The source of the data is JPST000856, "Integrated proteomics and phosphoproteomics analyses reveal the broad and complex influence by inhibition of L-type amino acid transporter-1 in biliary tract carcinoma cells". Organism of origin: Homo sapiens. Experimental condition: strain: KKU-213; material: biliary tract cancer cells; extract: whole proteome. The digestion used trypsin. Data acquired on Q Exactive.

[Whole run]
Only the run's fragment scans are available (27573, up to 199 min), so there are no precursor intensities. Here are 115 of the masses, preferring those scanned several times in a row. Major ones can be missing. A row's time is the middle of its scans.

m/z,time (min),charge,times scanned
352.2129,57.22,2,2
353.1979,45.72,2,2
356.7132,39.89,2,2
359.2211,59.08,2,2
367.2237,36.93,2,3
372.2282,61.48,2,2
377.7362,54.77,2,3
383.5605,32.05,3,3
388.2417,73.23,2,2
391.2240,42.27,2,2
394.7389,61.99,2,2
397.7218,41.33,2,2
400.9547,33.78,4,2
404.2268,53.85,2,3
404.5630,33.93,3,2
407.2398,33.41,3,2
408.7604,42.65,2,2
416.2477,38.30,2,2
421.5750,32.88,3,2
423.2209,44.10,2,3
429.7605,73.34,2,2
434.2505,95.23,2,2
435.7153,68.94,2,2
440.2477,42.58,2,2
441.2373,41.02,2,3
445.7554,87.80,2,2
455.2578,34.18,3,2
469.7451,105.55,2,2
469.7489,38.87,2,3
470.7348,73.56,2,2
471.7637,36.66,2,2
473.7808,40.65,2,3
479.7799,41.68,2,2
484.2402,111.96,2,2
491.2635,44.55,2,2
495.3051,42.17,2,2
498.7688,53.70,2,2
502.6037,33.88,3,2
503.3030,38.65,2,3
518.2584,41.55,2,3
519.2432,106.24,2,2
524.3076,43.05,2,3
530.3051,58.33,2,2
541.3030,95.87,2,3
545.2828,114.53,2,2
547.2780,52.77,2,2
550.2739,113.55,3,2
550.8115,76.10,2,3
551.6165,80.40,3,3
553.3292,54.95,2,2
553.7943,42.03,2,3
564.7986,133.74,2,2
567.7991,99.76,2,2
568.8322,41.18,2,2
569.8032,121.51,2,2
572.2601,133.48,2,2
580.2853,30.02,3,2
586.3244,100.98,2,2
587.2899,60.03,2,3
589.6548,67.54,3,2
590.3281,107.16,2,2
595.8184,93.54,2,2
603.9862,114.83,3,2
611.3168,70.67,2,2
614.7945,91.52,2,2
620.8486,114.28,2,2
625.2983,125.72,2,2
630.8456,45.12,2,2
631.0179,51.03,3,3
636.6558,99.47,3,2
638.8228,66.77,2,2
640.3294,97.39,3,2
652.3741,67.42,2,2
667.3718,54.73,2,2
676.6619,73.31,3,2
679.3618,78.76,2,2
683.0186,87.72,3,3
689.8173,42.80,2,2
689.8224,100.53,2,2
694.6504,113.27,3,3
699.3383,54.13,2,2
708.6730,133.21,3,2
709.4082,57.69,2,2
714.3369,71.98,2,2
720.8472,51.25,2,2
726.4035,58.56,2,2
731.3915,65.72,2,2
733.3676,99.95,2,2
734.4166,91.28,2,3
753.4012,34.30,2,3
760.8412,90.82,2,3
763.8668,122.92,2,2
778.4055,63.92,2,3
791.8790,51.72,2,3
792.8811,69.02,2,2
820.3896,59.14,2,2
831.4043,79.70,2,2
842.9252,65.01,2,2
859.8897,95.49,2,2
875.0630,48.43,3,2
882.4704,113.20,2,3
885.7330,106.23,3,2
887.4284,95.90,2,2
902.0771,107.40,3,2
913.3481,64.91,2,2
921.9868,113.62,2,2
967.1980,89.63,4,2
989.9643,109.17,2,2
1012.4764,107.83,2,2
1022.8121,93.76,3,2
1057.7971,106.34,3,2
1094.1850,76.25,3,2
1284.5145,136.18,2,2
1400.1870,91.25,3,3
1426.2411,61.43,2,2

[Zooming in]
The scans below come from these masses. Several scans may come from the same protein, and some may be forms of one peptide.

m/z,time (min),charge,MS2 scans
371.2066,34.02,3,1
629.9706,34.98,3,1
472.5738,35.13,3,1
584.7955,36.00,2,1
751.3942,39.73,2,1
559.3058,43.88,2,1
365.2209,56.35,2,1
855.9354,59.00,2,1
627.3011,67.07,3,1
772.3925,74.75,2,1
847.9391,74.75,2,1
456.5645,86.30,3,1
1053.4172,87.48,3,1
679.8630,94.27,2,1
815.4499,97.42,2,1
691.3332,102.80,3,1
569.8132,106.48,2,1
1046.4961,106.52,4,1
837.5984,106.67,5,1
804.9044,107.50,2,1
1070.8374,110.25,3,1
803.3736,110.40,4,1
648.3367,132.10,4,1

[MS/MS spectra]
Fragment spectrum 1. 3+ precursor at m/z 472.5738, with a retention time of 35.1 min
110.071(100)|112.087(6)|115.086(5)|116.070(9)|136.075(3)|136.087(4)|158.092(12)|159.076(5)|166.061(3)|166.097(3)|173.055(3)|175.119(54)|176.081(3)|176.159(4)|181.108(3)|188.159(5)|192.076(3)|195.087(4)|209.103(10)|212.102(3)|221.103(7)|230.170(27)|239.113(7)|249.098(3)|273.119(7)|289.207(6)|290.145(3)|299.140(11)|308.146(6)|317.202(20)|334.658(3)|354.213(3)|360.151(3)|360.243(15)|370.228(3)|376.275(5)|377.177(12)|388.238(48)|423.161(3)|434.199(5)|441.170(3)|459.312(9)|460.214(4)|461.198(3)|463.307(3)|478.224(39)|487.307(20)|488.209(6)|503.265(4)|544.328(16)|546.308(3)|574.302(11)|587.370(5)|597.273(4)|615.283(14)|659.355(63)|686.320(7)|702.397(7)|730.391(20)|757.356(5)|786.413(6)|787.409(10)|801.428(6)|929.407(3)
First choice: [TMT6plex]-SAVGN[Deamidated]AAHTSDR
Est. probability: 99%
From: Breast cancer anti-estrogen resistance protein 1 (BCAR1, P56945)
Fragment annotation:
110.071(100) immonium H|112.087(6) immonium R-NH3|115.086(5) ?|116.070(9) ?|136.075(3) ?|136.087(4) ?|158.092(12) y1-NH3|159.076(5) ?|166.061(3) ?|166.097(3) ?|173.055(3) int GN[Deamidated]|175.119(54) y1|176.081(3) ?|176.159(4) ?|181.108(3) int AH-CO|188.159(5) ?|192.076(3) ?|195.087(4) ?|209.103(10) int AH|212.102(3) ?|221.103(7) int HT-H2O|230.170(27) cleaved tag|239.113(7) int HT|249.098(3) ?|273.119(7) y2-NH3|289.207(6) a1|290.145(3) y2|299.140(11) y5-H2O^2+|308.146(6) y5^2+|317.202(20) b1|334.658(3) y6-H2O^2+|354.213(3) ?|360.151(3) y3-NH3|360.243(15) a2|370.228(3) b2-H2O|376.275(5) ?|377.177(12) y3|388.238(48) b2|423.161(3) ?|434.199(5) ?|441.170(3) int HTSD|459.312(9) a3|460.214(4) y4-H2O|461.198(3) y4-NH3|463.307(3) ?|478.224(39) y4|487.307(20) b3|488.209(6) ?|503.265(4) ?|544.328(16) b4|546.308(3) ?|574.302(11) ?|587.370(5) ?|597.273(4) y5-H2O|615.283(14) y5|659.355(63) b5|686.320(7) y6|702.397(7) a6|730.391(20) b6|757.356(5) y7|786.413(6) ?|787.409(10) ?|801.428(6) b7|929.407(3) y9

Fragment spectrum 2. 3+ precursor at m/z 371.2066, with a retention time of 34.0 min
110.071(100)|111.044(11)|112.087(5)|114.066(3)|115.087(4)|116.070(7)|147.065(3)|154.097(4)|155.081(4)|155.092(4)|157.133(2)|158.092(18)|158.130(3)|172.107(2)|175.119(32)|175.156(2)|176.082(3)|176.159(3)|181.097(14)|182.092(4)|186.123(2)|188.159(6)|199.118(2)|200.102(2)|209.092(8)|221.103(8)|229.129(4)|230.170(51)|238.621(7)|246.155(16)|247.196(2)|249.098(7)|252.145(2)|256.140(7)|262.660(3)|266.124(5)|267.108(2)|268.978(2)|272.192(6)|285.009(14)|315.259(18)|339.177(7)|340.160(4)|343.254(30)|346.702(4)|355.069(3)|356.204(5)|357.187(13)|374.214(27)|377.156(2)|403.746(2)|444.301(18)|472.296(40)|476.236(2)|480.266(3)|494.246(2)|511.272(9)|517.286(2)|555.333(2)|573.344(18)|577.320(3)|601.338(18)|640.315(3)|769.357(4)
First choice: [TMT6plex]-LEEHQAR
Est. probability: 99%
From: Scaffold attachment factor B2 (SAFB2, Q14151)
Fragment annotation:
110.071(100) immonium H|111.044(11) ?|112.087(5) immonium R-NH3|114.066(3) ?|115.087(4) ?|116.070(7) ?|147.065(3) ?|154.097(4) ?|155.081(4) ?|155.092(4) ?|157.133(2) ?|158.092(18) y1-NH3|158.130(3) ?|172.107(2) int QA-CO|175.119(32) y1|175.156(2) ?|176.082(3) ?|176.159(3) ?|181.097(14) ?|182.092(4) ?|186.123(2) ?|188.159(6) ?|199.118(2) ?|200.102(2) int QA|209.092(8) ?|221.103(8) ?|229.129(4) y2-NH3|230.170(51) cleaved tag|238.621(7) ?|246.155(16) y2|247.196(2) ?|249.098(7) int EH-H2O|252.145(2) ?|256.140(7) y4^2+|262.660(3) ?|266.124(5) int HQ|267.108(2) int EH|268.978(2) ?|272.192(6) ?|285.009(14) ?|315.259(18) a1|339.177(7) ?|340.160(4) ?|343.254(30) b1|346.702(4) ?|355.069(3) ?|356.204(5) y3-H2O|357.187(13) y3-NH3|374.214(27) y3|377.156(2) ?|403.746(2) ?|444.301(18) a2|472.296(40) b2|476.236(2) ?|480.266(3) ?|494.246(2) y4-NH3|511.272(9) y4|517.286(2) ?|555.333(2) ?|573.344(18) a3|577.320(3) ?|601.338(18) b3|640.315(3) y5|769.357(4) y6

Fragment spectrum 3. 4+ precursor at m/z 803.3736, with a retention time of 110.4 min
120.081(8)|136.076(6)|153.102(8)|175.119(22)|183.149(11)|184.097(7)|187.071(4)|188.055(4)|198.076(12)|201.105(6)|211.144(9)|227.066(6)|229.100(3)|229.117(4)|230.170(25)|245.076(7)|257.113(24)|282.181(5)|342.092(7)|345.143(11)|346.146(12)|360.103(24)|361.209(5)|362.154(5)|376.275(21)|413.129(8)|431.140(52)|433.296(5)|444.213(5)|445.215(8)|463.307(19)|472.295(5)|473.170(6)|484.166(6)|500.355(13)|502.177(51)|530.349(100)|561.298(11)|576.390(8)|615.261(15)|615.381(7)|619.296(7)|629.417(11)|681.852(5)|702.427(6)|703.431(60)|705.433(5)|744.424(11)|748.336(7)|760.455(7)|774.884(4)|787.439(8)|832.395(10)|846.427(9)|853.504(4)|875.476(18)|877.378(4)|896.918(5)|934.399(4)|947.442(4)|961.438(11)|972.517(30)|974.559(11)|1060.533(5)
First choice: [TMT6plex]-MEEEEGAK[TMT6plex]GEDEEMADPMEDVIIR
Est. probability: 90%
From: RRP12-like protein (RRP12, Q5JTH9)
Fragment annotation:
120.081(8) ?|136.076(6) ?|153.102(8) ?|175.119(22) y1|183.149(11) ?|184.097(7) ?|187.071(4) ?|188.055(4) ?|198.076(12) ?|201.105(6) ?|211.144(9) ?|227.066(6) ?|229.100(3) ?|229.117(4) ?|230.170(25) cleaved tag|245.076(7) ?|257.113(24) ?|282.181(5) ?|342.092(7) ?|345.143(11) ?|346.146(12) ?|360.103(24) ?|361.209(5) b1|362.154(5) ?|376.275(21) ?|413.129(8) ?|431.140(52) ?|433.296(5) ?|444.213(5) ?|445.215(8) ?|463.307(19) ?|472.295(5) ?|473.170(6) ?|484.166(6) ?|500.355(13) y4|502.177(51) ?|530.349(100) ?|561.298(11) ?|576.390(8) ?|615.261(15) ?|615.381(7) y5|619.296(7) b3|629.417(11) ?|681.852(5) b8^2+|702.427(6) ?|703.431(60) ?|705.433(5) ?|744.424(11) y6|748.336(7) b4|760.455(7) ?|774.884(4) b10^2+|787.439(8) ?|832.395(10) b11^2+|846.427(9) ?|853.504(4) ?|875.476(18) ?|877.378(4) b5|896.918(5) b12^2+|934.399(4) b6|947.442(4) ?|961.438(11) b13^2+|972.517(30) y8|974.559(11) ?|1060.533(5) ?

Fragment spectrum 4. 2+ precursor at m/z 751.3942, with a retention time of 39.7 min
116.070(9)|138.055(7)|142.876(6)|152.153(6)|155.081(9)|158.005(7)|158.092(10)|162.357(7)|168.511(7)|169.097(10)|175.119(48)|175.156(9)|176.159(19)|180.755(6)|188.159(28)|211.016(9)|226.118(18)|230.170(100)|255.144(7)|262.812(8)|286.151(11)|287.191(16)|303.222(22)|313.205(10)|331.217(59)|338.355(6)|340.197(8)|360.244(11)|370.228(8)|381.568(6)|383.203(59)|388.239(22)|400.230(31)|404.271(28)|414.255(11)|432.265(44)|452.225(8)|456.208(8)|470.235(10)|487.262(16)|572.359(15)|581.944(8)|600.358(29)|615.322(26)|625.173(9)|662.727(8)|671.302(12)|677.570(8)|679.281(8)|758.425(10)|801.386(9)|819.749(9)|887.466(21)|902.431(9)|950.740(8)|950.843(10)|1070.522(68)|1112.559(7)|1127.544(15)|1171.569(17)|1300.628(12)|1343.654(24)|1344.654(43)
First choice: [TMT6plex]-TTPATGEQSPGAR
Est. probability: 99%
From: NEDD4-like E3 ubiquitin-protein ligase WWP2 (WWP2, O00308)
Fragment annotation:
116.070(9) ?|138.055(7) ?|142.876(6) ?|152.153(6) ?|155.081(9) int PG|158.005(7) ?|158.092(10) y1-NH3|162.357(7) ?|168.511(7) ?|169.097(10) int PA|175.119(48) y1|175.156(9) ?|176.159(19) ?|180.755(6) ?|188.159(28) ?|211.016(9) ?|226.118(18) int PGA|230.170(100) cleaved tag|255.144(7) ?|262.812(8) ?|286.151(11) y3-NH3|287.191(16) ?|303.222(22) a1|313.205(10) ?|331.217(59) b1|338.355(6) ?|340.197(8) ?|360.244(11) ?|370.228(8) ?|381.568(6) ?|383.203(59) y4-NH3|388.239(22) ?|400.230(31) y4|404.271(28) a2|414.255(11) b2-H2O|432.265(44) b2|452.225(8) ?|456.208(8) int PATGE|470.235(10) y5-NH3|487.262(16) y5|572.359(15) a4|581.944(8) ?|600.358(29) b4|615.322(26) y6|625.173(9) ?|662.727(8) ?|671.302(12) ?|677.570(8) ?|679.281(8) ?|758.425(10) b6|801.386(9) y8|819.749(9) ?|887.466(21) b7|902.431(9) y9|950.740(8) ?|950.843(10) ?|1070.522(68) y11|1112.559(7) ?|1127.544(15) ?|1171.569(17) y12|1300.628(12) ?|1343.654(24) ?|1344.654(43) ?

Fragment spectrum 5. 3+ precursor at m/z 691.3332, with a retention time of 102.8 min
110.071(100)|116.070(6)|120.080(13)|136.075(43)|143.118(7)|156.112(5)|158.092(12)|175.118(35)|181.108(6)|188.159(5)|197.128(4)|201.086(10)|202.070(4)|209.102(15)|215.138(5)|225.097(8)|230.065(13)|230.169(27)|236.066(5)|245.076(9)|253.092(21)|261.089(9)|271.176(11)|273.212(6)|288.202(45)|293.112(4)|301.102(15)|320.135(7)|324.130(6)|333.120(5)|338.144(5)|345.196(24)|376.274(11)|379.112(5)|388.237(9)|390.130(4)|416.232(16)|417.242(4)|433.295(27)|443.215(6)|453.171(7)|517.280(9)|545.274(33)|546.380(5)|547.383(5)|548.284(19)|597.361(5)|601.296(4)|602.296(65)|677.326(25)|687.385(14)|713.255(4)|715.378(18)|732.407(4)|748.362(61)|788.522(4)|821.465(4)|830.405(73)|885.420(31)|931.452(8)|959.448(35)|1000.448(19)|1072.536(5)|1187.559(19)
First choice: [TMT6plex]-DAEGLDEIDHAEMELR
Est. probability: 99%
From: Plasma membrane calcium-transporting ATPase 4 (ATP2B4, P23634)
Fragment annotation:
110.071(100) immonium H|116.070(6) ?|120.080(13) ?|136.075(43) ?|143.118(7) ?|156.112(5) ?|158.092(12) y1-NH3|175.118(35) y1|181.108(6) int HA-CO|188.159(5) ?|197.128(4) ?|201.086(10) int AE|202.070(4) ?|209.102(15) int HA|215.138(5) ?|225.097(8) int DH-CO|230.065(13) ?|230.169(27) cleaved tag|236.066(5) ?|245.076(9) int DE|253.092(21) int DH|261.089(9) int EM|271.176(11) y2-NH3|273.212(6) ?|288.202(45) y2|293.112(4) ?|301.102(15) ?|320.135(7) int HAE-H2O|324.130(6) int DHA|333.120(5) ?|338.144(5) int HAE|345.196(24) b1|376.274(11) ?|379.112(5) ?|388.237(9) a2|390.130(4) int EME|416.232(16) b2|417.242(4) y3|433.295(27) ?|443.215(6) y7^2+|453.171(7) int DHAE|517.280(9) a3|545.274(33) b3|546.380(5) ?|547.383(5) ?|548.284(19) y4|597.361(5) ?|601.296(4) ?|602.296(65) b4|677.326(25) y5|687.385(14) a5|713.255(4) ?|715.378(18) b5|732.407(4) ?|748.362(61) y6|788.522(4) ?|821.465(4) ?|830.405(73) b6|885.420(31) y7|931.452(8) a7|959.448(35) b7|1000.448(19) y8|1072.536(5) b8|1187.559(19) b9

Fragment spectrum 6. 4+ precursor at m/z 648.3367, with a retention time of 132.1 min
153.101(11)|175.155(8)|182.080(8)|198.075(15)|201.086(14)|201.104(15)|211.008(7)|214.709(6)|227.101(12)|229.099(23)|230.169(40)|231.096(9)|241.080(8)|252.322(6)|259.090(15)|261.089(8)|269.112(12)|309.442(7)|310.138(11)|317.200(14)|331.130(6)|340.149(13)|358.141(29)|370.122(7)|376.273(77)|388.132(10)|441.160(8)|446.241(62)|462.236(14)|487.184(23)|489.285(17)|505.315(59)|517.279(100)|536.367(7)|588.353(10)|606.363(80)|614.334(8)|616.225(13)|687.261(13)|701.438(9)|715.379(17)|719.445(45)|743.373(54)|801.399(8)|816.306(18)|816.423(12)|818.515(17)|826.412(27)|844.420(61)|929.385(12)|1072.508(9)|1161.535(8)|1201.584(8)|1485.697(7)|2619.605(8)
First choice: [TMT6plex]-SEAPETPMEEEAELVLTEK[TMT6plex]
Est. probability: 99%
From: RRP12-like protein (RRP12, Q5JTH9)
Fragment annotation:
153.101(11) ?|175.155(8) ?|182.080(8) ?|198.075(15) ?|201.086(14) int EA|201.104(15) int PM-CO|211.008(7) ?|214.709(6) ?|227.101(12) int PE|229.099(23) int PM|230.169(40) cleaved tag|231.096(9) int ET|241.080(8) int EE-H2O|252.322(6) ?|259.090(15) int EE|261.089(8) int ME|269.112(12) ?|309.442(7) ?|310.138(11) ?|317.200(14) b1|331.130(6) ?|340.149(13) ?|358.141(29) int PME|370.122(7) int EEE-H2O|376.273(77) y1|388.132(10) int EEE|441.160(8) ?|446.241(62) b2|462.236(14) ?|487.184(23) int PMEE|489.285(17) a3|505.315(59) y2|517.279(100) b3|536.367(7) ?|588.353(10) y3-H2O|606.363(80) y3|614.334(8) b4|616.225(13) int PMEEE|687.261(13) int PMEEEA|701.438(9) y4-H2O|715.379(17) a5|719.445(45) y4|743.373(54) b5|801.399(8) ?|816.306(18) ?|816.423(12) y12-H2O^2+|818.515(17) y5|826.412(27) b6-H2O|844.420(61) b6|929.385(12) ?|1072.508(9) b8|1161.535(8) ?|1201.584(8) ?|1485.697(7) ?|2619.605(8) ?

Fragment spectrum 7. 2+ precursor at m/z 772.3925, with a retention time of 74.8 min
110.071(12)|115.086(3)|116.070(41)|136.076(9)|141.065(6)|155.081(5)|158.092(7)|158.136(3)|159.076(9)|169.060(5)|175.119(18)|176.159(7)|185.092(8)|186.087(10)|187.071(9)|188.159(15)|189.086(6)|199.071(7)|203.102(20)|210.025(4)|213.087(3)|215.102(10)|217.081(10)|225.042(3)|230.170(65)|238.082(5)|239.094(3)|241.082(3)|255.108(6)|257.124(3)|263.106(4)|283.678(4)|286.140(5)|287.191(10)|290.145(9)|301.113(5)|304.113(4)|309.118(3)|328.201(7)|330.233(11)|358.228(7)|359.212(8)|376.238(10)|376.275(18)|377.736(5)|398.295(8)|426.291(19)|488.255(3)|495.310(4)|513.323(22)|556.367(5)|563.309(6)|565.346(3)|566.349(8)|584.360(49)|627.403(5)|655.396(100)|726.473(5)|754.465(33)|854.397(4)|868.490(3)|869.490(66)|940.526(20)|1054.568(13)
First choice: [TMT6plex]-PVSAAVDANASESP
Est. probability: 99%
From: Golgi reassembly-stacking protein 2 (GORASP2, Q9H8Y8)
Fragment annotation:
110.071(12) ?|115.086(3) ?|116.070(41) y1|136.076(9) ?|141.065(6) int SA-H2O|155.081(5) ?|158.092(7) int AN-CO|158.136(3) ?|159.076(9) int SA|169.060(5) ?|175.119(18) ?|176.159(7) ?|185.092(8) y2-H2O|186.087(10) int AN|187.071(9) int DA|188.159(15) ?|189.086(6) int SE-CO|199.071(7) int SE-H2O|203.102(20) y2|210.025(4) ?|213.087(3) ?|215.102(10) int VD|217.081(10) int SE|225.042(3) ?|230.170(65) cleaved tag|238.082(5) ?|239.094(3) ?|241.082(3) ?|255.108(6) ?|257.124(3) int ANA|263.106(4) ?|283.678(4) ?|286.140(5) int AVD|287.191(10) ?|290.145(9) ?|301.113(5) int DAN|304.113(4) int SES|309.118(3) ?|328.201(7) ?|330.233(11) ?|358.228(7) ?|359.212(8) ?|376.238(10) ?|376.275(18) ?|377.736(5) ?|398.295(8) a2|426.291(19) b2|488.255(3) ?|495.310(4) b3-H2O|513.323(22) b3|556.367(5) a4|563.309(6) ?|565.346(3) ?|566.349(8) b4-H2O|584.360(49) b4|627.403(5) a5|655.396(100) b5|726.473(5) a6|754.465(33) b6|854.397(4) ?|868.490(3) ?|869.490(66) b7|940.526(20) b8|1054.568(13) b9

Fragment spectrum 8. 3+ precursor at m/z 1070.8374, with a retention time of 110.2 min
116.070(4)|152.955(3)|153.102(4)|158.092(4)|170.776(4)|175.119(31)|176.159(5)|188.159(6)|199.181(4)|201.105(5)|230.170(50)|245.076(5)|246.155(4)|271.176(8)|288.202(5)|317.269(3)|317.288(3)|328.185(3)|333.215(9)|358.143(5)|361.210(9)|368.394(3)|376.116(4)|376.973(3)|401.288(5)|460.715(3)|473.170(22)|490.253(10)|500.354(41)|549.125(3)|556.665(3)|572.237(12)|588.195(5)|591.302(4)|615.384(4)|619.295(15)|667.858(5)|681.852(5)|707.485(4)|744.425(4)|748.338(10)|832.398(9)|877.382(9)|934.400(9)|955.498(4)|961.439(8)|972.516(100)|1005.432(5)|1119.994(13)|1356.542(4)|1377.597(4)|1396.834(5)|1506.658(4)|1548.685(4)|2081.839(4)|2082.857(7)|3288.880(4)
Same neutral mass as scan 3, in a different charge state and at about the same time. The peaks in common include scan 3's b8^2+, b11^2+, b13^2+, y1, y4, y5, y6 and y8.
First choice: [TMT6plex]-MEEEEGAK[TMT6plex]GEDEEMADPMEDVIIR
Est. probability: 99%
From: RRP12-like protein (RRP12, Q5JTH9)
Fragment annotation:
116.070(4) ?|152.955(3) ?|153.102(4) ?|158.092(4) y1-NH3|170.776(4) ?|175.119(31) y1|176.159(5) ?|188.159(6) ?|199.181(4) ?|201.105(5) ?|230.170(50) cleaved tag|245.076(5) int ED|246.155(4) ?|271.176(8) y2-NH3|288.202(5) y2|317.269(3) ?|317.288(3) ?|328.185(3) int DVI|333.215(9) a1|358.143(5) int PME|361.210(9) b1|368.394(3) ?|376.116(4) int MED|376.973(3) ?|401.288(5) y3|460.715(3) ?|473.170(22) int DPME|490.253(10) b2|500.354(41) y4|549.125(3) ?|556.665(3) ?|572.237(12) int PMEDV|588.195(5) ?|591.302(4) a3|615.384(4) y5|619.295(15) b3|667.858(5) ?|681.852(5) b8^2+|707.485(4) ?|744.425(4) y6|748.338(10) b4|832.398(9) b11^2+|877.382(9) b5|934.400(9) b6|955.498(4) y8-NH3|961.439(8) b13^2+|972.516(100) y8|1005.432(5) b7|1119.994(13) b16^2+|1356.542(4) ?|1377.597(4) ?|1396.834(5) ?|1506.658(4) ?|1548.685(4) ?|2081.839(4) ?|2082.857(7) ?|3288.880(4) ?

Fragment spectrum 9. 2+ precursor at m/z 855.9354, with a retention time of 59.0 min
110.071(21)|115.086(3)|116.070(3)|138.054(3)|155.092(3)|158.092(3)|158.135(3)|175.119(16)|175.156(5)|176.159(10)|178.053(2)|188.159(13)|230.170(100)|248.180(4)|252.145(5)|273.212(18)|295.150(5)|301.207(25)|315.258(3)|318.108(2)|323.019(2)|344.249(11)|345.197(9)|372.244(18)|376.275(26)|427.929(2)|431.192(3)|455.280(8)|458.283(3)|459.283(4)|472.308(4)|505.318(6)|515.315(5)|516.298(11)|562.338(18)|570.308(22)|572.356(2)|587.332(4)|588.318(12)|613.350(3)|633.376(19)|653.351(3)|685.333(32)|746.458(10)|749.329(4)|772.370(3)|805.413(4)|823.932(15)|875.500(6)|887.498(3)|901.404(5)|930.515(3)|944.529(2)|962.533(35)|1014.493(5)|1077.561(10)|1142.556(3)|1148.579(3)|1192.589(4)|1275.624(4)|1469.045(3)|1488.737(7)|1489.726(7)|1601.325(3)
First choice: [TMT6plex]-AAM[Oxidation]DN[Deamidated]SEIAGEK[TMT6plex]
Est. probability: 99%
From: MICOS complex subunit MIC60 (IMMT, Q16891)
Fragment annotation:
110.071(21) ?|115.086(3) ?|116.070(3) ?|138.054(3) ?|155.092(3) ?|158.092(3) ?|158.135(3) ?|175.119(16) ?|175.156(5) ?|176.159(10) ?|178.053(2) ?|188.159(13) ?|230.170(100) cleaved tag|248.180(4) ?|252.145(5) ?|273.212(18) a1|295.150(5) ?|301.207(25) b1|315.258(3) ?|318.108(2) ?|323.019(2) ?|344.249(11) a2|345.197(9) ?|372.244(18) b2|376.275(26) y1|427.929(2) ?|431.192(3) ?|455.280(8) b3-CH4SO|458.283(3) ?|459.283(4) ?|472.308(4) ?|505.318(6) y2|515.315(5) ?|516.298(11) ?|562.338(18) y3|570.308(22) b4-CH4SO|572.356(2) ?|587.332(4) ?|588.318(12) ?|613.350(3) ?|633.376(19) y4|653.351(3) ?|685.333(32) b5-CH4SO|746.458(10) y5|749.329(4) b5|772.370(3) b6-CH4SO|805.413(4) ?|823.932(15) precursor-CH4SO^2+|875.500(6) y6|887.498(3) ?|901.404(5) b7-CH4SO|930.515(3) ?|944.529(2) y7-H2O|962.533(35) y7|1014.493(5) b8-CH4SO|1077.561(10) y8|1142.556(3) b10-CH4SO|1148.579(3) ?|1192.589(4) y9|1275.624(4) y10-CH4SO|1469.045(3) ?|1488.737(7) ?|1489.726(7) ?|1601.325(3) ?

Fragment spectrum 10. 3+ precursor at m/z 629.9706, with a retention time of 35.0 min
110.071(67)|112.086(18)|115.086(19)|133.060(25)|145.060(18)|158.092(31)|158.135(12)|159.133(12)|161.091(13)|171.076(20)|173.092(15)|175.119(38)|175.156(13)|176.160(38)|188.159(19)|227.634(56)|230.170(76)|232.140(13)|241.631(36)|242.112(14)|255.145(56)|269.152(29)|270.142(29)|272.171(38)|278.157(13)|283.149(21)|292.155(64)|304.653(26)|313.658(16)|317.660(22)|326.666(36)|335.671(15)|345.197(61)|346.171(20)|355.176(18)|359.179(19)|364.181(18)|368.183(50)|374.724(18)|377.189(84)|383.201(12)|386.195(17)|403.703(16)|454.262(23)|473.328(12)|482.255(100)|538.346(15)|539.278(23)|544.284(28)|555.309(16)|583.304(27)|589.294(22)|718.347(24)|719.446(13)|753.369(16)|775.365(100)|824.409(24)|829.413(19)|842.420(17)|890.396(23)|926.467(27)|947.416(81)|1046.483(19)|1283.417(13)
First choice: [TMT6plex]-DHTSTAVGDGSSGSQPR
Est. probability: 99%
From: Exophilin-5 (EXPH5, Q8NEV8)
Fragment annotation:
110.071(67) immonium H|112.086(18) immonium R-NH3|115.086(19) ?|133.060(25) ?|145.060(18) int GS|158.092(31) y1-NH3|158.135(12) ?|159.133(12) ?|161.091(13) ?|171.076(20) ?|173.092(15) int TA|175.119(38) y1|175.156(13) ?|176.160(38) ?|188.159(19) ?|227.634(56) ?|230.170(76) cleaved tag|232.140(13) ?|241.631(36) b2^2+|242.112(14) ?|255.145(56) y2-NH3|269.152(29) ?|270.142(29) ?|272.171(38) y2|278.157(13) ?|283.149(21) b3-H2O^2+|292.155(64) b3^2+|304.653(26) ?|313.658(16) ?|317.660(22) ?|326.666(36) b4-H2O^2+|335.671(15) b4^2+|345.197(61) b1|346.171(20) ?|355.176(18) ?|359.179(19) ?|364.181(18) ?|368.183(50) ?|374.724(18) ?|377.189(84) b5-H2O^2+|383.201(12) y3-NH3|386.195(17) b5^2+|403.703(16) ?|454.262(23) a2|473.328(12) ?|482.255(100) b2|538.346(15) ?|539.278(23) ?|544.284(28) y5|555.309(16) a3|583.304(27) b3|589.294(22) ?|718.347(24) y7|719.446(13) ?|753.369(16) b5-H2O|775.365(100) y8|824.409(24) b6-H2O|829.413(19) ?|842.420(17) b6|890.396(23) y9|926.467(27) ?|947.416(81) y10|1046.483(19) y11|1283.417(13) ?

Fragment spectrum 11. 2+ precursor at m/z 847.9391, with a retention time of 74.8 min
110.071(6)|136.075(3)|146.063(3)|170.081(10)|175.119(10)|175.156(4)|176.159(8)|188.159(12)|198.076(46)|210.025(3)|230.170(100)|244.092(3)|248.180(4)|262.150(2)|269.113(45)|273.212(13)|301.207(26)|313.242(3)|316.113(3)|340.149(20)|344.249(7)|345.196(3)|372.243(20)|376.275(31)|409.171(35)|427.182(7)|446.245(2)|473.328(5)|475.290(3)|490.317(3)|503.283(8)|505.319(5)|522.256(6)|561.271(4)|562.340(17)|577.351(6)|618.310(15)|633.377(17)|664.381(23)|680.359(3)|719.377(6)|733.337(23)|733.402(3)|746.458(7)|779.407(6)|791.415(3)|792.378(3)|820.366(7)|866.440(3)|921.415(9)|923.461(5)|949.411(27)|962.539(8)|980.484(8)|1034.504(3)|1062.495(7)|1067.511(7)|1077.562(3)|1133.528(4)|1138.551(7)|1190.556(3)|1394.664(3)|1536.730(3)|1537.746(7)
Relative to scan 9, the neutral mass is about 15.99 Da lighter. Shared peaks include that scan's b2, y1, y2, y3, y4, y5, y7 and y8. Moved by the same mass: that scan's b5 to 733.337.
First choice: [TMT6plex]-AAMDN[Deamidated]SEIAGEK[TMT6plex]
Est. probability: 99%
From: MICOS complex subunit MIC60 (IMMT, Q16891)
Fragment annotation:
110.071(6) ?|136.075(3) ?|146.063(3) ?|170.081(10) ?|175.119(10) ?|175.156(4) ?|176.159(8) ?|188.159(12) ?|198.076(46) ?|210.025(3) ?|230.170(100) cleaved tag|244.092(3) ?|248.180(4) ?|262.150(2) ?|269.113(45) ?|273.212(13) a1|301.207(26) b1|313.242(3) ?|316.113(3) ?|340.149(20) ?|344.249(7) a2|345.196(3) ?|372.243(20) b2|376.275(31) y1|409.171(35) ?|427.182(7) ?|446.245(2) ?|473.328(5) ?|475.290(3) a3|490.317(3) ?|503.283(8) b3|505.319(5) y2|522.256(6) ?|561.271(4) ?|562.340(17) y3|577.351(6) ?|618.310(15) b4|633.377(17) y4|664.381(23) ?|680.359(3) ?|719.377(6) ?|733.337(23) b5|733.402(3) ?|746.458(7) y5|779.407(6) ?|791.415(3) ?|792.378(3) a6|820.366(7) b6|866.440(3) ?|921.415(9) a7|923.461(5) ?|949.411(27) b7|962.539(8) y7|980.484(8) ?|1034.504(3) a8|1062.495(7) b8|1067.511(7) ?|1077.562(3) y8|1133.528(4) b9|1138.551(7) ?|1190.556(3) b10|1394.664(3) y11|1536.730(3) ?|1537.746(7) ?

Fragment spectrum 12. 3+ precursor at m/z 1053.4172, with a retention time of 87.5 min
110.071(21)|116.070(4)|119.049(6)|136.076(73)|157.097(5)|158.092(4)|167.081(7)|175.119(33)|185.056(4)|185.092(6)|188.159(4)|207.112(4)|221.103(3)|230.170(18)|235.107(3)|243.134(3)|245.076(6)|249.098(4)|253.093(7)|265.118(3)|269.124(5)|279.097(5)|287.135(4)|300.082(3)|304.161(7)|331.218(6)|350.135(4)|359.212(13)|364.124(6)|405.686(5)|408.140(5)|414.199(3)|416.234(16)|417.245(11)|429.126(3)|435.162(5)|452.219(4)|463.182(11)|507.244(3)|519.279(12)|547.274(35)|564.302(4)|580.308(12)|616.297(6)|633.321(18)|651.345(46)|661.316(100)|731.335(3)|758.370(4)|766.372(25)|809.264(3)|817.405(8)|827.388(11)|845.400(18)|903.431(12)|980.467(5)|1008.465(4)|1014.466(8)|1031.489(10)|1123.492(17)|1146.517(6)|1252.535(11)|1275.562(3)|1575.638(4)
First choice: [TMT6plex]-EGMNPSYDEYADS[Phospho]DEDQHDAYLER
Est. probability: 60%
Other contenders: [TMT6plex]-EGMNPSYDEY[Phospho]ADSDEDQHDAYLER, probability 40%
From: FACT complex subunit SSRP1 (SSRP1, Q08945)
Fragment annotation for the leading candidate:
110.071(21) immonium H|116.070(4) ?|119.049(6) ?|136.076(73) immonium Y|157.097(5) int PS-CO|158.092(4) y1-NH3|167.081(7) int PS-H2O|175.119(33) y1|185.056(4) ?|185.092(6) int PS|188.159(4) ?|207.112(4) int YA-CO|221.103(3) ?|230.170(18) cleaved tag|235.107(3) int YA|243.134(3) int LE|245.076(6) int DE|249.098(4) ?|253.093(7) int HD|265.118(3) ?|269.124(5) ?|279.097(5) int YD|287.135(4) y2-NH3|300.082(3) ?|304.161(7) y2|331.218(6) a1|350.135(4) int YAD|359.212(13) b1|364.124(6) ?|405.686(5) ?|408.140(5) int YDE|414.199(3) ?|416.234(16) b2|417.245(11) y3|429.126(3) ?|435.162(5) ?|452.219(4) y7^2+|463.182(11) int PSYD|507.244(3) y8-H2O^2+|519.279(12) a3|547.274(35) b3|564.302(4) ?|580.308(12) y4|616.297(6) ?|633.321(18) a4|651.345(46) y5|661.316(100) b4|731.335(3) ?|758.370(4) b5|766.372(25) y6|809.264(3) ?|817.405(8) a6|827.388(11) b6-H2O|845.400(18) b6|903.431(12) y7|980.467(5) a7|1008.465(4) b7|1014.466(8) y8-NH3|1031.489(10) y8|1123.492(17) b8|1146.517(6) y9|1252.535(11) b9|1275.562(3) y10|1575.638(4) ?

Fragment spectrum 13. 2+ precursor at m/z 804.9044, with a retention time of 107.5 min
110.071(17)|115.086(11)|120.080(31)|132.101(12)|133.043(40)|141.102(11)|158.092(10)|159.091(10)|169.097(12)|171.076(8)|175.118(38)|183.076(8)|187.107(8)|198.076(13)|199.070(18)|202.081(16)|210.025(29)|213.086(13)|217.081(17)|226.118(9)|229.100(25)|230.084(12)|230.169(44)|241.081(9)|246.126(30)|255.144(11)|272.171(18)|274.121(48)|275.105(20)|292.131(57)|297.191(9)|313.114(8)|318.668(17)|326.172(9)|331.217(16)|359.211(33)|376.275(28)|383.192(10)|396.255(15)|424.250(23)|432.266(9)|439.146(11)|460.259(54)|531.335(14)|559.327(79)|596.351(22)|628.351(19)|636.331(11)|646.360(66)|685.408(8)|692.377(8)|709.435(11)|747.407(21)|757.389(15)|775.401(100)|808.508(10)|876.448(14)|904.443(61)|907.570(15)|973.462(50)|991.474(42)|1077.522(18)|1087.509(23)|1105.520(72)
First choice: [TMT6plex]-ETVSEESNVLC[Carbamidomethyl]L
Est. probability: 99%
From: Elongation factor 2 (EEF2, P13639)
Fragment annotation:
110.071(17) ?|115.086(11) ?|120.080(31) ?|132.101(12) y1|133.043(40) immonium C(cam)|141.102(11) ?|158.092(10) ?|159.091(10) ?|169.097(12) int VS-H2O|171.076(8) ?|175.118(38) ?|183.076(8) ?|187.107(8) int VS|198.076(13) ?|199.070(18) int SE-H2O|202.081(16) int SN|210.025(29) ?|213.086(13) ?|217.081(17) int SE|226.118(9) ?|229.100(25) ?|230.084(12) ?|230.169(44) cleaved tag|241.081(9) ?|246.126(30) ?|255.144(11) ?|272.171(18) ?|274.121(48) y2-H2O|275.105(20) ?|292.131(57) y2|297.191(9) ?|313.114(8) ?|318.668(17) ?|326.172(9) ?|331.217(16) a1|359.211(33) b1|376.275(28) ?|383.192(10) ?|396.255(15) ?|424.250(23) ?|432.266(9) a2|439.146(11) ?|460.259(54) b2|531.335(14) a3|559.327(79) b3|596.351(22) ?|628.351(19) b4-H2O|636.331(11) ?|646.360(66) b4|685.408(8) ?|692.377(8) ?|709.435(11) ?|747.407(21) a5|757.389(15) b5-H2O|775.401(100) b5|808.508(10) ?|876.448(14) a6|904.443(61) b6|907.570(15) ?|973.462(50) b7-H2O|991.474(42) b7|1077.522(18) a8|1087.509(23) b8-H2O|1105.520(72) b8

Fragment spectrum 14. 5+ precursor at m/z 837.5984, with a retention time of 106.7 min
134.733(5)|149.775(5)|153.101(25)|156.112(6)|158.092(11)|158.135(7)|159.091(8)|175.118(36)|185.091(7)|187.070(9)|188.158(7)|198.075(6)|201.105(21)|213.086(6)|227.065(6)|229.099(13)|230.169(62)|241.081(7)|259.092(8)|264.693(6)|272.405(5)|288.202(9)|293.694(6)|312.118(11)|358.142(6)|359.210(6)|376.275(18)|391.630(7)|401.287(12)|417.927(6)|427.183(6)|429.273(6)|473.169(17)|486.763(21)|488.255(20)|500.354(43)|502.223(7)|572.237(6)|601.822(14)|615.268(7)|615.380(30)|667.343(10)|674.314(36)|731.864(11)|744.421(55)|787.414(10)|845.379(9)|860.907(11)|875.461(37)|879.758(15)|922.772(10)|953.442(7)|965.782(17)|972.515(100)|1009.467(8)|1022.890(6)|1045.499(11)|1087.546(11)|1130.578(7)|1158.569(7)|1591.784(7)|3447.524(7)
First choice: [TMT6plex]-EEADGNK[TMT6plex]MEEEEGAK[TMT6plex]GEDEEMADPMEDVIIR picked at isotope +1
Est. probability: 99%
From: RRP12-like protein (RRP12, Q5JTH9)
Fragment annotation:
134.733(5) ?|149.775(5) ?|153.101(25) ?|156.112(6) ?|158.092(11) y1-NH3|158.135(7) ?|159.091(8) ?|175.118(36) y1|185.091(7) int DP-CO|187.070(9) int AD|188.158(7) ?|198.075(6) ?|201.105(21) int PM-CO|213.086(6) int DP|227.065(6) ?|229.099(13) int PM|230.169(62) cleaved tag|241.081(7) int EE-H2O|259.092(8) int EE|264.693(6) ?|272.405(5) ?|288.202(9) y2|293.694(6) ?|312.118(11) ?|358.142(6) int PME|359.210(6) b1|376.275(18) ?|391.630(7) ?|401.287(12) y3|417.927(6) ?|427.183(6) ?|429.273(6) ?|473.169(17) int DPME|486.763(21) y8^2+|488.255(20) b2|500.354(43) y4|502.223(7) ?|572.237(6) int PMEDV|601.822(14) b7^2+|615.268(7) ?|615.380(30) y5|667.343(10) b8^2+|674.314(36) b4|731.864(11) b9^2+|744.421(55) y6|787.414(10) ?|845.379(9) b6|860.907(11) b11^2+|875.461(37) y7|879.758(15) ?|922.772(10) ?|953.442(7) ?|965.782(17) ?|972.515(100) y8|1009.467(8) ?|1022.890(6) ?|1045.499(11) ?|1087.546(11) y9|1130.578(7) ?|1158.569(7) y10|1591.784(7) ?|3447.524(7) ?

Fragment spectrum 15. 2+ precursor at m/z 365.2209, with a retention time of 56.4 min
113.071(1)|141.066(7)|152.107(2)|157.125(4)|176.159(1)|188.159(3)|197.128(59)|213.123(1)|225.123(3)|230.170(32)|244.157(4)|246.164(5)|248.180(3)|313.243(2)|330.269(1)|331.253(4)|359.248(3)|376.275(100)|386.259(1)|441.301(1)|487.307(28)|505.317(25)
First choice: no peptide assigned

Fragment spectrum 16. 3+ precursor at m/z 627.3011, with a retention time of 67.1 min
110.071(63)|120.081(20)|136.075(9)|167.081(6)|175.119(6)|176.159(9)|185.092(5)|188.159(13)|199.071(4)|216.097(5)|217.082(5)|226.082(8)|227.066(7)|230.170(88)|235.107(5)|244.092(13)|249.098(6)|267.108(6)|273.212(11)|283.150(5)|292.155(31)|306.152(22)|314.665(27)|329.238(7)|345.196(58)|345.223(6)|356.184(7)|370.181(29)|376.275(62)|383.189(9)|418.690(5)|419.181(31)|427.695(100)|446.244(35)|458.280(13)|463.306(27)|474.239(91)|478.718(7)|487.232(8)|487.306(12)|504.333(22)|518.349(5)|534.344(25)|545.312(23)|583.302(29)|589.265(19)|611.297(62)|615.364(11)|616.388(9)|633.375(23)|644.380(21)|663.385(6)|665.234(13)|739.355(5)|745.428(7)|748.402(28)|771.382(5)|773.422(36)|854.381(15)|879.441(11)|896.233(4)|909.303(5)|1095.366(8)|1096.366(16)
First choice: [TMT6plex]-DEHQDFMDEQK[TMT6plex]
Est. probability: 99%
From: Small ribosomal subunit protein mS33 (MRPS33, Q9Y291)
Fragment annotation:
110.071(63) immonium H|120.081(20) immonium F|136.075(9) ?|167.081(6) ?|175.119(6) ?|176.159(9) ?|185.092(5) ?|188.159(13) ?|199.071(4) ?|216.097(5) int QD-CO|217.082(5) ?|226.082(8) ?|227.066(7) ?|230.170(88) cleaved tag|235.107(5) ?|244.092(13) int QD|249.098(6) int EH-H2O|267.108(6) int EH|273.212(11) ?|283.150(5) ?|292.155(31) ?|306.152(22) b3^2+|314.665(27) ?|329.238(7) ?|345.196(58) b1|345.223(6) ?|356.184(7) ?|370.181(29) b4^2+|376.275(62) y1|383.189(9) ?|418.690(5) b5-H2O^2+|419.181(31) b5-NH3^2+|427.695(100) b5^2+|446.244(35) a2|458.280(13) ?|463.306(27) ?|474.239(91) b2|478.718(7) ?|487.232(8) ?|487.306(12) y2-NH3|504.333(22) y2|518.349(5) ?|534.344(25) ?|545.312(23) ?|583.302(29) a3|589.265(19) ?|611.297(62) b3|615.364(11) y3-H2O|616.388(9) ?|633.375(23) y3|644.380(21) ?|663.385(6) ?|665.234(13) ?|739.355(5) b4|745.428(7) ?|748.402(28) y4|771.382(5) ?|773.422(36) ?|854.381(15) b5|879.441(11) y5|896.233(4) ?|909.303(5) ?|1095.366(8) ?|1096.366(16) ?

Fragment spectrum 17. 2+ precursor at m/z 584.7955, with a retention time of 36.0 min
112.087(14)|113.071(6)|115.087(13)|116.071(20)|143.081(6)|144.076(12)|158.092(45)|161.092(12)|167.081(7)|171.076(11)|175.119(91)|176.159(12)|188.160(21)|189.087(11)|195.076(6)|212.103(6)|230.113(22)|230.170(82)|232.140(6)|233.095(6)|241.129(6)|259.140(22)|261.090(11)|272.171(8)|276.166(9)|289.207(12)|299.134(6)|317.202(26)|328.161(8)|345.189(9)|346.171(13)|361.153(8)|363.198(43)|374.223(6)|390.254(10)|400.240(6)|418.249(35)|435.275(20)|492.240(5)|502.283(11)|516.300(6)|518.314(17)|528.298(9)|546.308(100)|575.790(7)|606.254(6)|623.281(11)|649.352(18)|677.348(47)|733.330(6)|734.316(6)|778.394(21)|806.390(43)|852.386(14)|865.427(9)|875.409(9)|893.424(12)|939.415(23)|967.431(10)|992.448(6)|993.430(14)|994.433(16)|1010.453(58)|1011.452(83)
First choice: [TMT6plex]-STQMESTR
Est. probability: 99%
From: LIM domain only protein 7 (LMO7, Q8WWI1)
Fragment annotation:
112.087(14) immonium R-NH3|113.071(6) ?|115.087(13) ?|116.071(20) ?|143.081(6) ?|144.076(12) ?|158.092(45) y1-NH3|161.092(12) int ST-CO|167.081(7) ?|171.076(11) int ST-H2O|175.119(91) y1|176.159(12) ?|188.160(21) ?|189.087(11) int ST|195.076(6) ?|212.103(6) int TQ-H2O|230.113(22) int TQ|230.170(82) cleaved tag|232.140(6) ?|233.095(6) int ME-CO|241.129(6) ?|259.140(22) y2-NH3|261.090(11) int ME|272.171(8) ?|276.166(9) y2|289.207(12) a1|299.134(6) ?|317.202(26) b1|328.161(8) ?|345.189(9) y3-H2O|346.171(13) y3-NH3|361.153(8) int TQM|363.198(43) y3|374.223(6) ?|390.254(10) a2|400.240(6) b2-H2O|418.249(35) b2|435.275(20) ?|492.240(5) y4|502.283(11) ?|516.300(6) ?|518.314(17) a3|528.298(9) b3-H2O|546.308(100) b3|575.790(7) precursor-H2O^2+|606.254(6) y5-NH3|623.281(11) y5|649.352(18) a4|677.348(47) b4|733.330(6) y6-H2O|734.316(6) y6-NH3|778.394(21) a5|806.390(43) b5|852.386(14) y7|865.427(9) a6|875.409(9) b6-H2O|893.424(12) b6|939.415(23) ?|967.431(10) ?|992.448(6) ?|993.430(14) ?|994.433(16) ?|1010.453(58) ?|1011.452(83) ?

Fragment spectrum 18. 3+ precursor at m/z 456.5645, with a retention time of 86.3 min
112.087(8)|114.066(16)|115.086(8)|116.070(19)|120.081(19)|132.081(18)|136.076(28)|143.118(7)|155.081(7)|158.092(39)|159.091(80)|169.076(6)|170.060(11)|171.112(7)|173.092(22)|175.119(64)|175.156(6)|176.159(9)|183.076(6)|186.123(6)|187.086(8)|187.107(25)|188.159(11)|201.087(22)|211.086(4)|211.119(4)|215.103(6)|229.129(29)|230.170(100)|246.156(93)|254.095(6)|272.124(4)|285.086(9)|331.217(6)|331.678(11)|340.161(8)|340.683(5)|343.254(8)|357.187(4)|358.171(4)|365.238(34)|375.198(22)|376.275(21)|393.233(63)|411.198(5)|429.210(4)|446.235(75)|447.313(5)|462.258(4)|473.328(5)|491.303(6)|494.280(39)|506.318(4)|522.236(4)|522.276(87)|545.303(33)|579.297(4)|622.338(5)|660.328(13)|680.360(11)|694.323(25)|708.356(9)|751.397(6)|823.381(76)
First choice: [TMT6plex]-YEWDVAEAR
Est. probability: 99%
From: Elongation factor 2 (EEF2, P13639)
Fragment annotation:
112.087(8) immonium R-NH3|114.066(16) ?|115.086(8) ?|116.070(19) ?|120.081(19) ?|132.081(18) ?|136.076(28) immonium Y|143.118(7) int VA-CO|155.081(7) ?|158.092(39) y1-NH3|159.091(80) immonium W|169.076(6) ?|170.060(11) ?|171.112(7) int VA|173.092(22) int AE-CO|175.119(64) y1|175.156(6) ?|176.159(9) ?|183.076(6) int AE-H2O|186.123(6) ?|187.086(8) ?|187.107(25) int DV-CO|188.159(11) ?|201.087(22) int AE|211.086(4) ?|211.119(4) ?|215.103(6) int DV|229.129(29) y2-NH3|230.170(100) cleaved tag|246.156(93) y2|254.095(6) ?|272.124(4) int AEA|285.086(9) ?|331.217(6) ?|331.678(11) ?|340.161(8) ?|340.683(5) ?|343.254(8) ?|357.187(4) y3-H2O|358.171(4) y3-NH3|365.238(34) a1|375.198(22) y3|376.275(21) ?|393.233(63) b1|411.198(5) ?|429.210(4) y4-NH3|446.235(75) y4|447.313(5) ?|462.258(4) ?|473.328(5) ?|491.303(6) ?|494.280(39) a2|506.318(4) ?|522.236(4) ?|522.276(87) b2|545.303(33) y5|579.297(4) ?|622.338(5) ?|660.328(13) y6|680.360(11) a3|694.323(25) ?|708.356(9) b3|751.397(6) ?|823.381(76) b4

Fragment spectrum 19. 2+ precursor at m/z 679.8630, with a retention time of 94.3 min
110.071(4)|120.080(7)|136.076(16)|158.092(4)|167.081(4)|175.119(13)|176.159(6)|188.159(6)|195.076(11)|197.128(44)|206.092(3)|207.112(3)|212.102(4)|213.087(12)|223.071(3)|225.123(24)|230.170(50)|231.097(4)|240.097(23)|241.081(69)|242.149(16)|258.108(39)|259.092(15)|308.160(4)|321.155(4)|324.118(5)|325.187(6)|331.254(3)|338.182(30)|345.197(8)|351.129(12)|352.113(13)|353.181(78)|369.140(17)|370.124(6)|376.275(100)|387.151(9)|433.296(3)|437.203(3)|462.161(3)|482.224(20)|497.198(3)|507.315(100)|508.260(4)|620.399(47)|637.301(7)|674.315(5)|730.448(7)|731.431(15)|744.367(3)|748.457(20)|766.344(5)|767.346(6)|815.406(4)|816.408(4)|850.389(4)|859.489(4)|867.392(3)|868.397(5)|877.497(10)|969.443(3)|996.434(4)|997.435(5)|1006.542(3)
First choice: [TMT6plex]-AT[Phospho]EQLMK[TMT6plex]
Est. probability: 99%
From: TRAF2 and NCK-interacting protein kinase (TNIK, Q9UKE5)
Fragment annotation:
110.071(4) ?|120.080(7) ?|136.076(16) ?|158.092(4) ?|167.081(4) ?|175.119(13) ?|176.159(6) ?|188.159(6) ?|195.076(11) ?|197.128(44) ?|206.092(3) ?|207.112(3) ?|212.102(4) ?|213.087(12) ?|223.071(3) ?|225.123(24) ?|230.170(50) cleaved tag|231.097(4) ?|240.097(23) ?|241.081(69) ?|242.149(16) ?|258.108(39) ?|259.092(15) ?|308.160(4) ?|321.155(4) ?|324.118(5) ?|325.187(6) ?|331.254(3) ?|338.182(30) ?|345.197(8) ?|351.129(12) ?|352.113(13) ?|353.181(78) ?|369.140(17) ?|370.124(6) ?|376.275(100) y1|387.151(9) ?|433.296(3) ?|437.203(3) ?|462.161(3) ?|482.224(20) b2|497.198(3) ?|507.315(100) y2|508.260(4) ?|620.399(47) y3|637.301(7) ?|674.315(5) ?|730.448(7) y4-H2O|731.431(15) y4-NH3|744.367(3) ?|748.457(20) y4|766.344(5) ?|767.346(6) ?|815.406(4) ?|816.408(4) ?|850.389(4) ?|859.489(4) y5-H2O|867.392(3) ?|868.397(5) ?|877.497(10) y5|969.443(3) ?|996.434(4) ?|997.435(5) ?|1006.542(3) ?

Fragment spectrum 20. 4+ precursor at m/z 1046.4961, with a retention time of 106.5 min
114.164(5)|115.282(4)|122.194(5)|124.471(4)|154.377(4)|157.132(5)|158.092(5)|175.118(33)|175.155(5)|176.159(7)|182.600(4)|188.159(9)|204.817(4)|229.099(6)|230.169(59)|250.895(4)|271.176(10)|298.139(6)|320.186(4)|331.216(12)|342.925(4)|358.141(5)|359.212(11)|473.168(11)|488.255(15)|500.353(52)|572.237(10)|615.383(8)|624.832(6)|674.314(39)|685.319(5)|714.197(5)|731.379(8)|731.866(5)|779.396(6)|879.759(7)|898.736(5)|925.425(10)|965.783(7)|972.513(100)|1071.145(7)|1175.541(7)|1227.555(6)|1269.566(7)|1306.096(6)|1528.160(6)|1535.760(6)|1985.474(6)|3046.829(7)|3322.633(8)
Against scan 8, this peptide measures about 972.46 Da heavier. Recurring here: scan 8's y1, y4, y5 and y8.
First choice: [TMT6plex]-EEADGNK[TMT6plex]MEEEEGAK[TMT6plex]GEDEEMADPMEDVIIR
Est. probability: 90%
From: RRP12-like protein (RRP12, Q5JTH9)
Fragment annotation:
114.164(5) ?|115.282(4) ?|122.194(5) ?|124.471(4) ?|154.377(4) ?|157.132(5) ?|158.092(5) y1-NH3|175.118(33) y1|175.155(5) ?|176.159(7) ?|182.600(4) ?|188.159(9) ?|204.817(4) ?|229.099(6) int PM|230.169(59) cleaved tag|250.895(4) ?|271.176(10) y2-NH3|298.139(6) ?|320.186(4) ?|331.216(12) a1|342.925(4) ?|358.141(5) int PME|359.212(11) b1|473.168(11) int DPME|488.255(15) b2|500.353(52) y4|572.237(10) int PMEDV|615.383(8) y5|624.832(6) ?|674.314(39) b4|685.319(5) int PMEDVI|714.197(5) ?|731.379(8) ?|731.866(5) b9^2+|779.396(6) ?|879.759(7) ?|898.736(5) ?|925.425(10) b12^2+|965.783(7) ?|972.513(100) y8|1071.145(7) b23^3+|1175.541(7) ?|1227.555(6) ?|1269.566(7) ?|1306.096(6) ?|1528.160(6) ?|1535.760(6) ?|1985.474(6) ?|3046.829(7) ?|3322.633(8) ?

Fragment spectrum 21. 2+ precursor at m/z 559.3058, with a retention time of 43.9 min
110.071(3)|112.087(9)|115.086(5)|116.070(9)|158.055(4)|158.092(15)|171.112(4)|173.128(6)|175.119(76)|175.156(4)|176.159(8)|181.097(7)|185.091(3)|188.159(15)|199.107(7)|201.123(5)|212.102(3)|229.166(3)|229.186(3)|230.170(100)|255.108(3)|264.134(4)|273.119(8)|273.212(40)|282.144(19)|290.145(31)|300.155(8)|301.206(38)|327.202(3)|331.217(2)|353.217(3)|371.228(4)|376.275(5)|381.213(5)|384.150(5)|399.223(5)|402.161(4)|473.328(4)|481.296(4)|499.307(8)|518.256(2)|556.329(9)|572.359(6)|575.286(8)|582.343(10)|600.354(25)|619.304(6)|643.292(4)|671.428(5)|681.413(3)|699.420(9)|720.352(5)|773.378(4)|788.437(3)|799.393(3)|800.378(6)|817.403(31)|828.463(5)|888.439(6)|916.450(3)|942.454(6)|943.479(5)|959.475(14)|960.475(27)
First choice: [TMT6plex]-APTTVEDR
Est. probability: 99%
From: Golgi reassembly-stacking protein 2 (GORASP2, Q9H8Y8)
Fragment annotation:
110.071(3) ?|112.087(9) immonium R-NH3|115.086(5) ?|116.070(9) ?|158.055(4) ?|158.092(15) y1-NH3|171.112(4) int PT-CO|173.128(6) int TV-CO|175.119(76) y1|175.156(4) ?|176.159(8) ?|181.097(7) int PT-H2O|185.091(3) ?|188.159(15) ?|199.107(7) int PT|201.123(5) int TV|212.102(3) ?|229.166(3) ?|229.186(3) ?|230.170(100) cleaved tag|255.108(3) ?|264.134(4) ?|273.119(8) y2-NH3|273.212(40) a1|282.144(19) int PTT-H2O|290.145(31) y2|300.155(8) int PTT|301.206(38) b1|327.202(3) ?|331.217(2) ?|353.217(3) ?|371.228(4) ?|376.275(5) ?|381.213(5) ?|384.150(5) ?|399.223(5) int PTTV|402.161(4) y3-NH3|473.328(4) ?|481.296(4) b3-H2O|499.307(8) b3|518.256(2) y4|556.329(9) ?|572.359(6) a4|575.286(8) ?|582.343(10) b4-H2O|600.354(25) b4|619.304(6) y5|643.292(4) int PTTVED|671.428(5) a5|681.413(3) b5-H2O|699.420(9) b5|720.352(5) y6|773.378(4) ?|788.437(3) ?|799.393(3) y7-H2O|800.378(6) y7-NH3|817.403(31) y7|828.463(5) b6|888.439(6) ?|916.450(3) ?|942.454(6) ?|943.479(5) ?|959.475(14) ?|960.475(27) ?

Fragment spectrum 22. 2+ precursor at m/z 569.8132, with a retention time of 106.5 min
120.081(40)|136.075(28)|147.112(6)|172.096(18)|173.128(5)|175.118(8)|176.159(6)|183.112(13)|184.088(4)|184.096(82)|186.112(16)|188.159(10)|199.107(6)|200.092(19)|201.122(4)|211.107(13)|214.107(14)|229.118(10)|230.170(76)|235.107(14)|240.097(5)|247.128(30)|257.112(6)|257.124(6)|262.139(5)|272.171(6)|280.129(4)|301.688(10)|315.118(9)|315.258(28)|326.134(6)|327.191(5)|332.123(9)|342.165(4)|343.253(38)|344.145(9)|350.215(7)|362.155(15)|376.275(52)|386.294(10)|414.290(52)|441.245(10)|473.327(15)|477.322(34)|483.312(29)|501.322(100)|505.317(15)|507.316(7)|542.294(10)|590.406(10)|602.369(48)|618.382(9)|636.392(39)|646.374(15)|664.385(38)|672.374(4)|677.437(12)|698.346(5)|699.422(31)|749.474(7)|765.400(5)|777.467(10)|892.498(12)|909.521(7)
First choice: none found

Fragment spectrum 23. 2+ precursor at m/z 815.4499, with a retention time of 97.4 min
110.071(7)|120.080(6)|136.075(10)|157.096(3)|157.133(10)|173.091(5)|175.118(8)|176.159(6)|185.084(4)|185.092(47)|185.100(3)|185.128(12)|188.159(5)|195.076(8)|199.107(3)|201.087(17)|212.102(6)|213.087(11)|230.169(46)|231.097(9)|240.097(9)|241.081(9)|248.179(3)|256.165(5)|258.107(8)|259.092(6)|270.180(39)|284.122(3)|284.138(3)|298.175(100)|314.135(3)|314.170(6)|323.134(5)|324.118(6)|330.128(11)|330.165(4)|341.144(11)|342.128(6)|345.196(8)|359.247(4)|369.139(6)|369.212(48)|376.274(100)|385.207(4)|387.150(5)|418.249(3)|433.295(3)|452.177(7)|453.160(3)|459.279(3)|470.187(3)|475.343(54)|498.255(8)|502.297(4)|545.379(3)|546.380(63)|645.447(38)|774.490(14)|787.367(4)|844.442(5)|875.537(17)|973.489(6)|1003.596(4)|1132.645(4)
First choice: [Acetyl]-AALAEEQTEVAVK[TMT6plex]
Est. probability: 99%
From: Transcription initiation factor TFIID subunit 5 (TAF5, Q15542)
Fragment annotation:
110.071(7) ?|120.080(6) ?|136.075(10) ?|157.096(3) a2|157.133(10) int AL-CO|173.091(5) int AE-CO|175.118(8) ?|176.159(6) ?|185.084(4) ?|185.092(47) b2|185.100(3) ?|185.128(12) int AL|188.159(5) ?|195.076(8) ?|199.107(3) ?|201.087(17) int AE|212.102(6) ?|213.087(11) int TE-H2O|230.169(46) cleaved tag|231.097(9) int TE|240.097(9) int EQ-H2O|241.081(9) int EE-H2O|248.179(3) ?|256.165(5) int ALA|258.107(8) int EQ|259.092(6) int EE|270.180(39) a3|284.122(3) ?|284.138(3) ?|298.175(100) b3|314.135(3) ?|314.170(6) int LAE|323.134(5) ?|324.118(6) ?|330.128(11) int AEE|330.165(4) int TEV|341.144(11) ?|342.128(6) ?|345.196(8) ?|359.247(4) y1-NH3|369.139(6) int EEQ-H2O|369.212(48) b4|376.274(100) y1|385.207(4) int ALAE|387.150(5) int EEQ|418.249(3) ?|433.295(3) ?|452.177(7) ?|453.160(3) ?|459.279(3) ?|470.187(3) ?|475.343(54) y2|498.255(8) b5|502.297(4) y7^2+|545.379(3) ?|546.380(63) y3|645.447(38) y4|774.490(14) y5|787.367(4) ?|844.442(5) ?|875.537(17) y6|973.489(6) ?|1003.596(4) y7|1132.645(4) y8

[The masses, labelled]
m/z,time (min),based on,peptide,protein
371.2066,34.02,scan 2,[TMT6plex]-LEEHQAR,SAFB2
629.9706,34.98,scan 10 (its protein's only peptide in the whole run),[TMT6plex]-DHTSTAVGDGSSGSQPR,EXPH5 (rests on one peptide)
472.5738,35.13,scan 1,[TMT6plex]-SAVGN[Deamidated]AAHTSDR,BCAR1
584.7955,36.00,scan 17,[TMT6plex]-STQMESTR,LMO7
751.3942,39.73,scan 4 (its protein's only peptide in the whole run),[TMT6plex]-TTPATGEQSPGAR,WWP2 (rests on one peptide)
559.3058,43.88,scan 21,[TMT6plex]-APTTVEDR,GORASP2
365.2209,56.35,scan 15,not assigned,-
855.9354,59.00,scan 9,[TMT6plex]-AAM[Oxidation]DN[Deamidated]SEIAGEK[TMT6plex],IMMT
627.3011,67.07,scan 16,[TMT6plex]-DEHQDFMDEQK[TMT6plex],MRPS33
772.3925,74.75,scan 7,[TMT6plex]-PVSAAVDANASESP,GORASP2
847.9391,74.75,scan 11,[TMT6plex]-AAMDN[Deamidated]SEIAGEK[TMT6plex],IMMT
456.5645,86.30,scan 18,[TMT6plex]-YEWDVAEAR,EEF2
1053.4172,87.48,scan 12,[TMT6plex]-EGMNPSYDEYADS[Phospho]DEDQHDAYLER (site uncertain),SSRP1
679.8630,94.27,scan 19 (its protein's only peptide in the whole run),[TMT6plex]-AT[Phospho]EQLMK[TMT6plex],TNIK (rests on one peptide)
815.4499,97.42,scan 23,[Acetyl]-AALAEEQTEVAVK[TMT6plex],TAF5
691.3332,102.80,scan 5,[TMT6plex]-DAEGLDEIDHAEMELR,ATP2B4
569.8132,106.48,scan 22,not assigned,-
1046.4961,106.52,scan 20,[TMT6plex]-EEADGNK[TMT6plex]MEEEEGAK[TMT6plex]GEDEEMADPMEDVIIR,RRP12
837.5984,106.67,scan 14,[TMT6plex]-EEADGNK[TMT6plex]MEEEEGAK[TMT6plex]GEDEEMADPMEDVIIR picked at isotope +1,RRP12
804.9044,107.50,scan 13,[TMT6plex]-ETVSEESNVLC[Carbamidomethyl]L,EEF2
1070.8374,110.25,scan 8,[TMT6plex]-MEEEEGAK[TMT6plex]GEDEEMADPMEDVIIR,RRP12
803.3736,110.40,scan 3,[TMT6plex]-MEEEEGAK[TMT6plex]GEDEEMADPMEDVIIR,RRP12
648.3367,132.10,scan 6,[TMT6plex]-SEAPETPMEEEAELVLTEK[TMT6plex],RRP12

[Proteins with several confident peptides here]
- Scans 3, 6, 8, 14 and 20: 3 peptides of RRP12-like protein (RRP12, Q5JTH9). These scans cover residues 72-90 and 1158-1188 of its 1297 residues.
- Scans 7 and 21: 2 peptides of Golgi reassembly-stacking protein 2 (GORASP2, Q9H8Y8). These scans cover residues 421-428 and 439-452 of its 452 residues.
- Scans 13 and 18: 2 peptides of Elongation factor 2 (EEF2, P13639). These scans cover residues 581-592 and 639-647 of its 858 residues.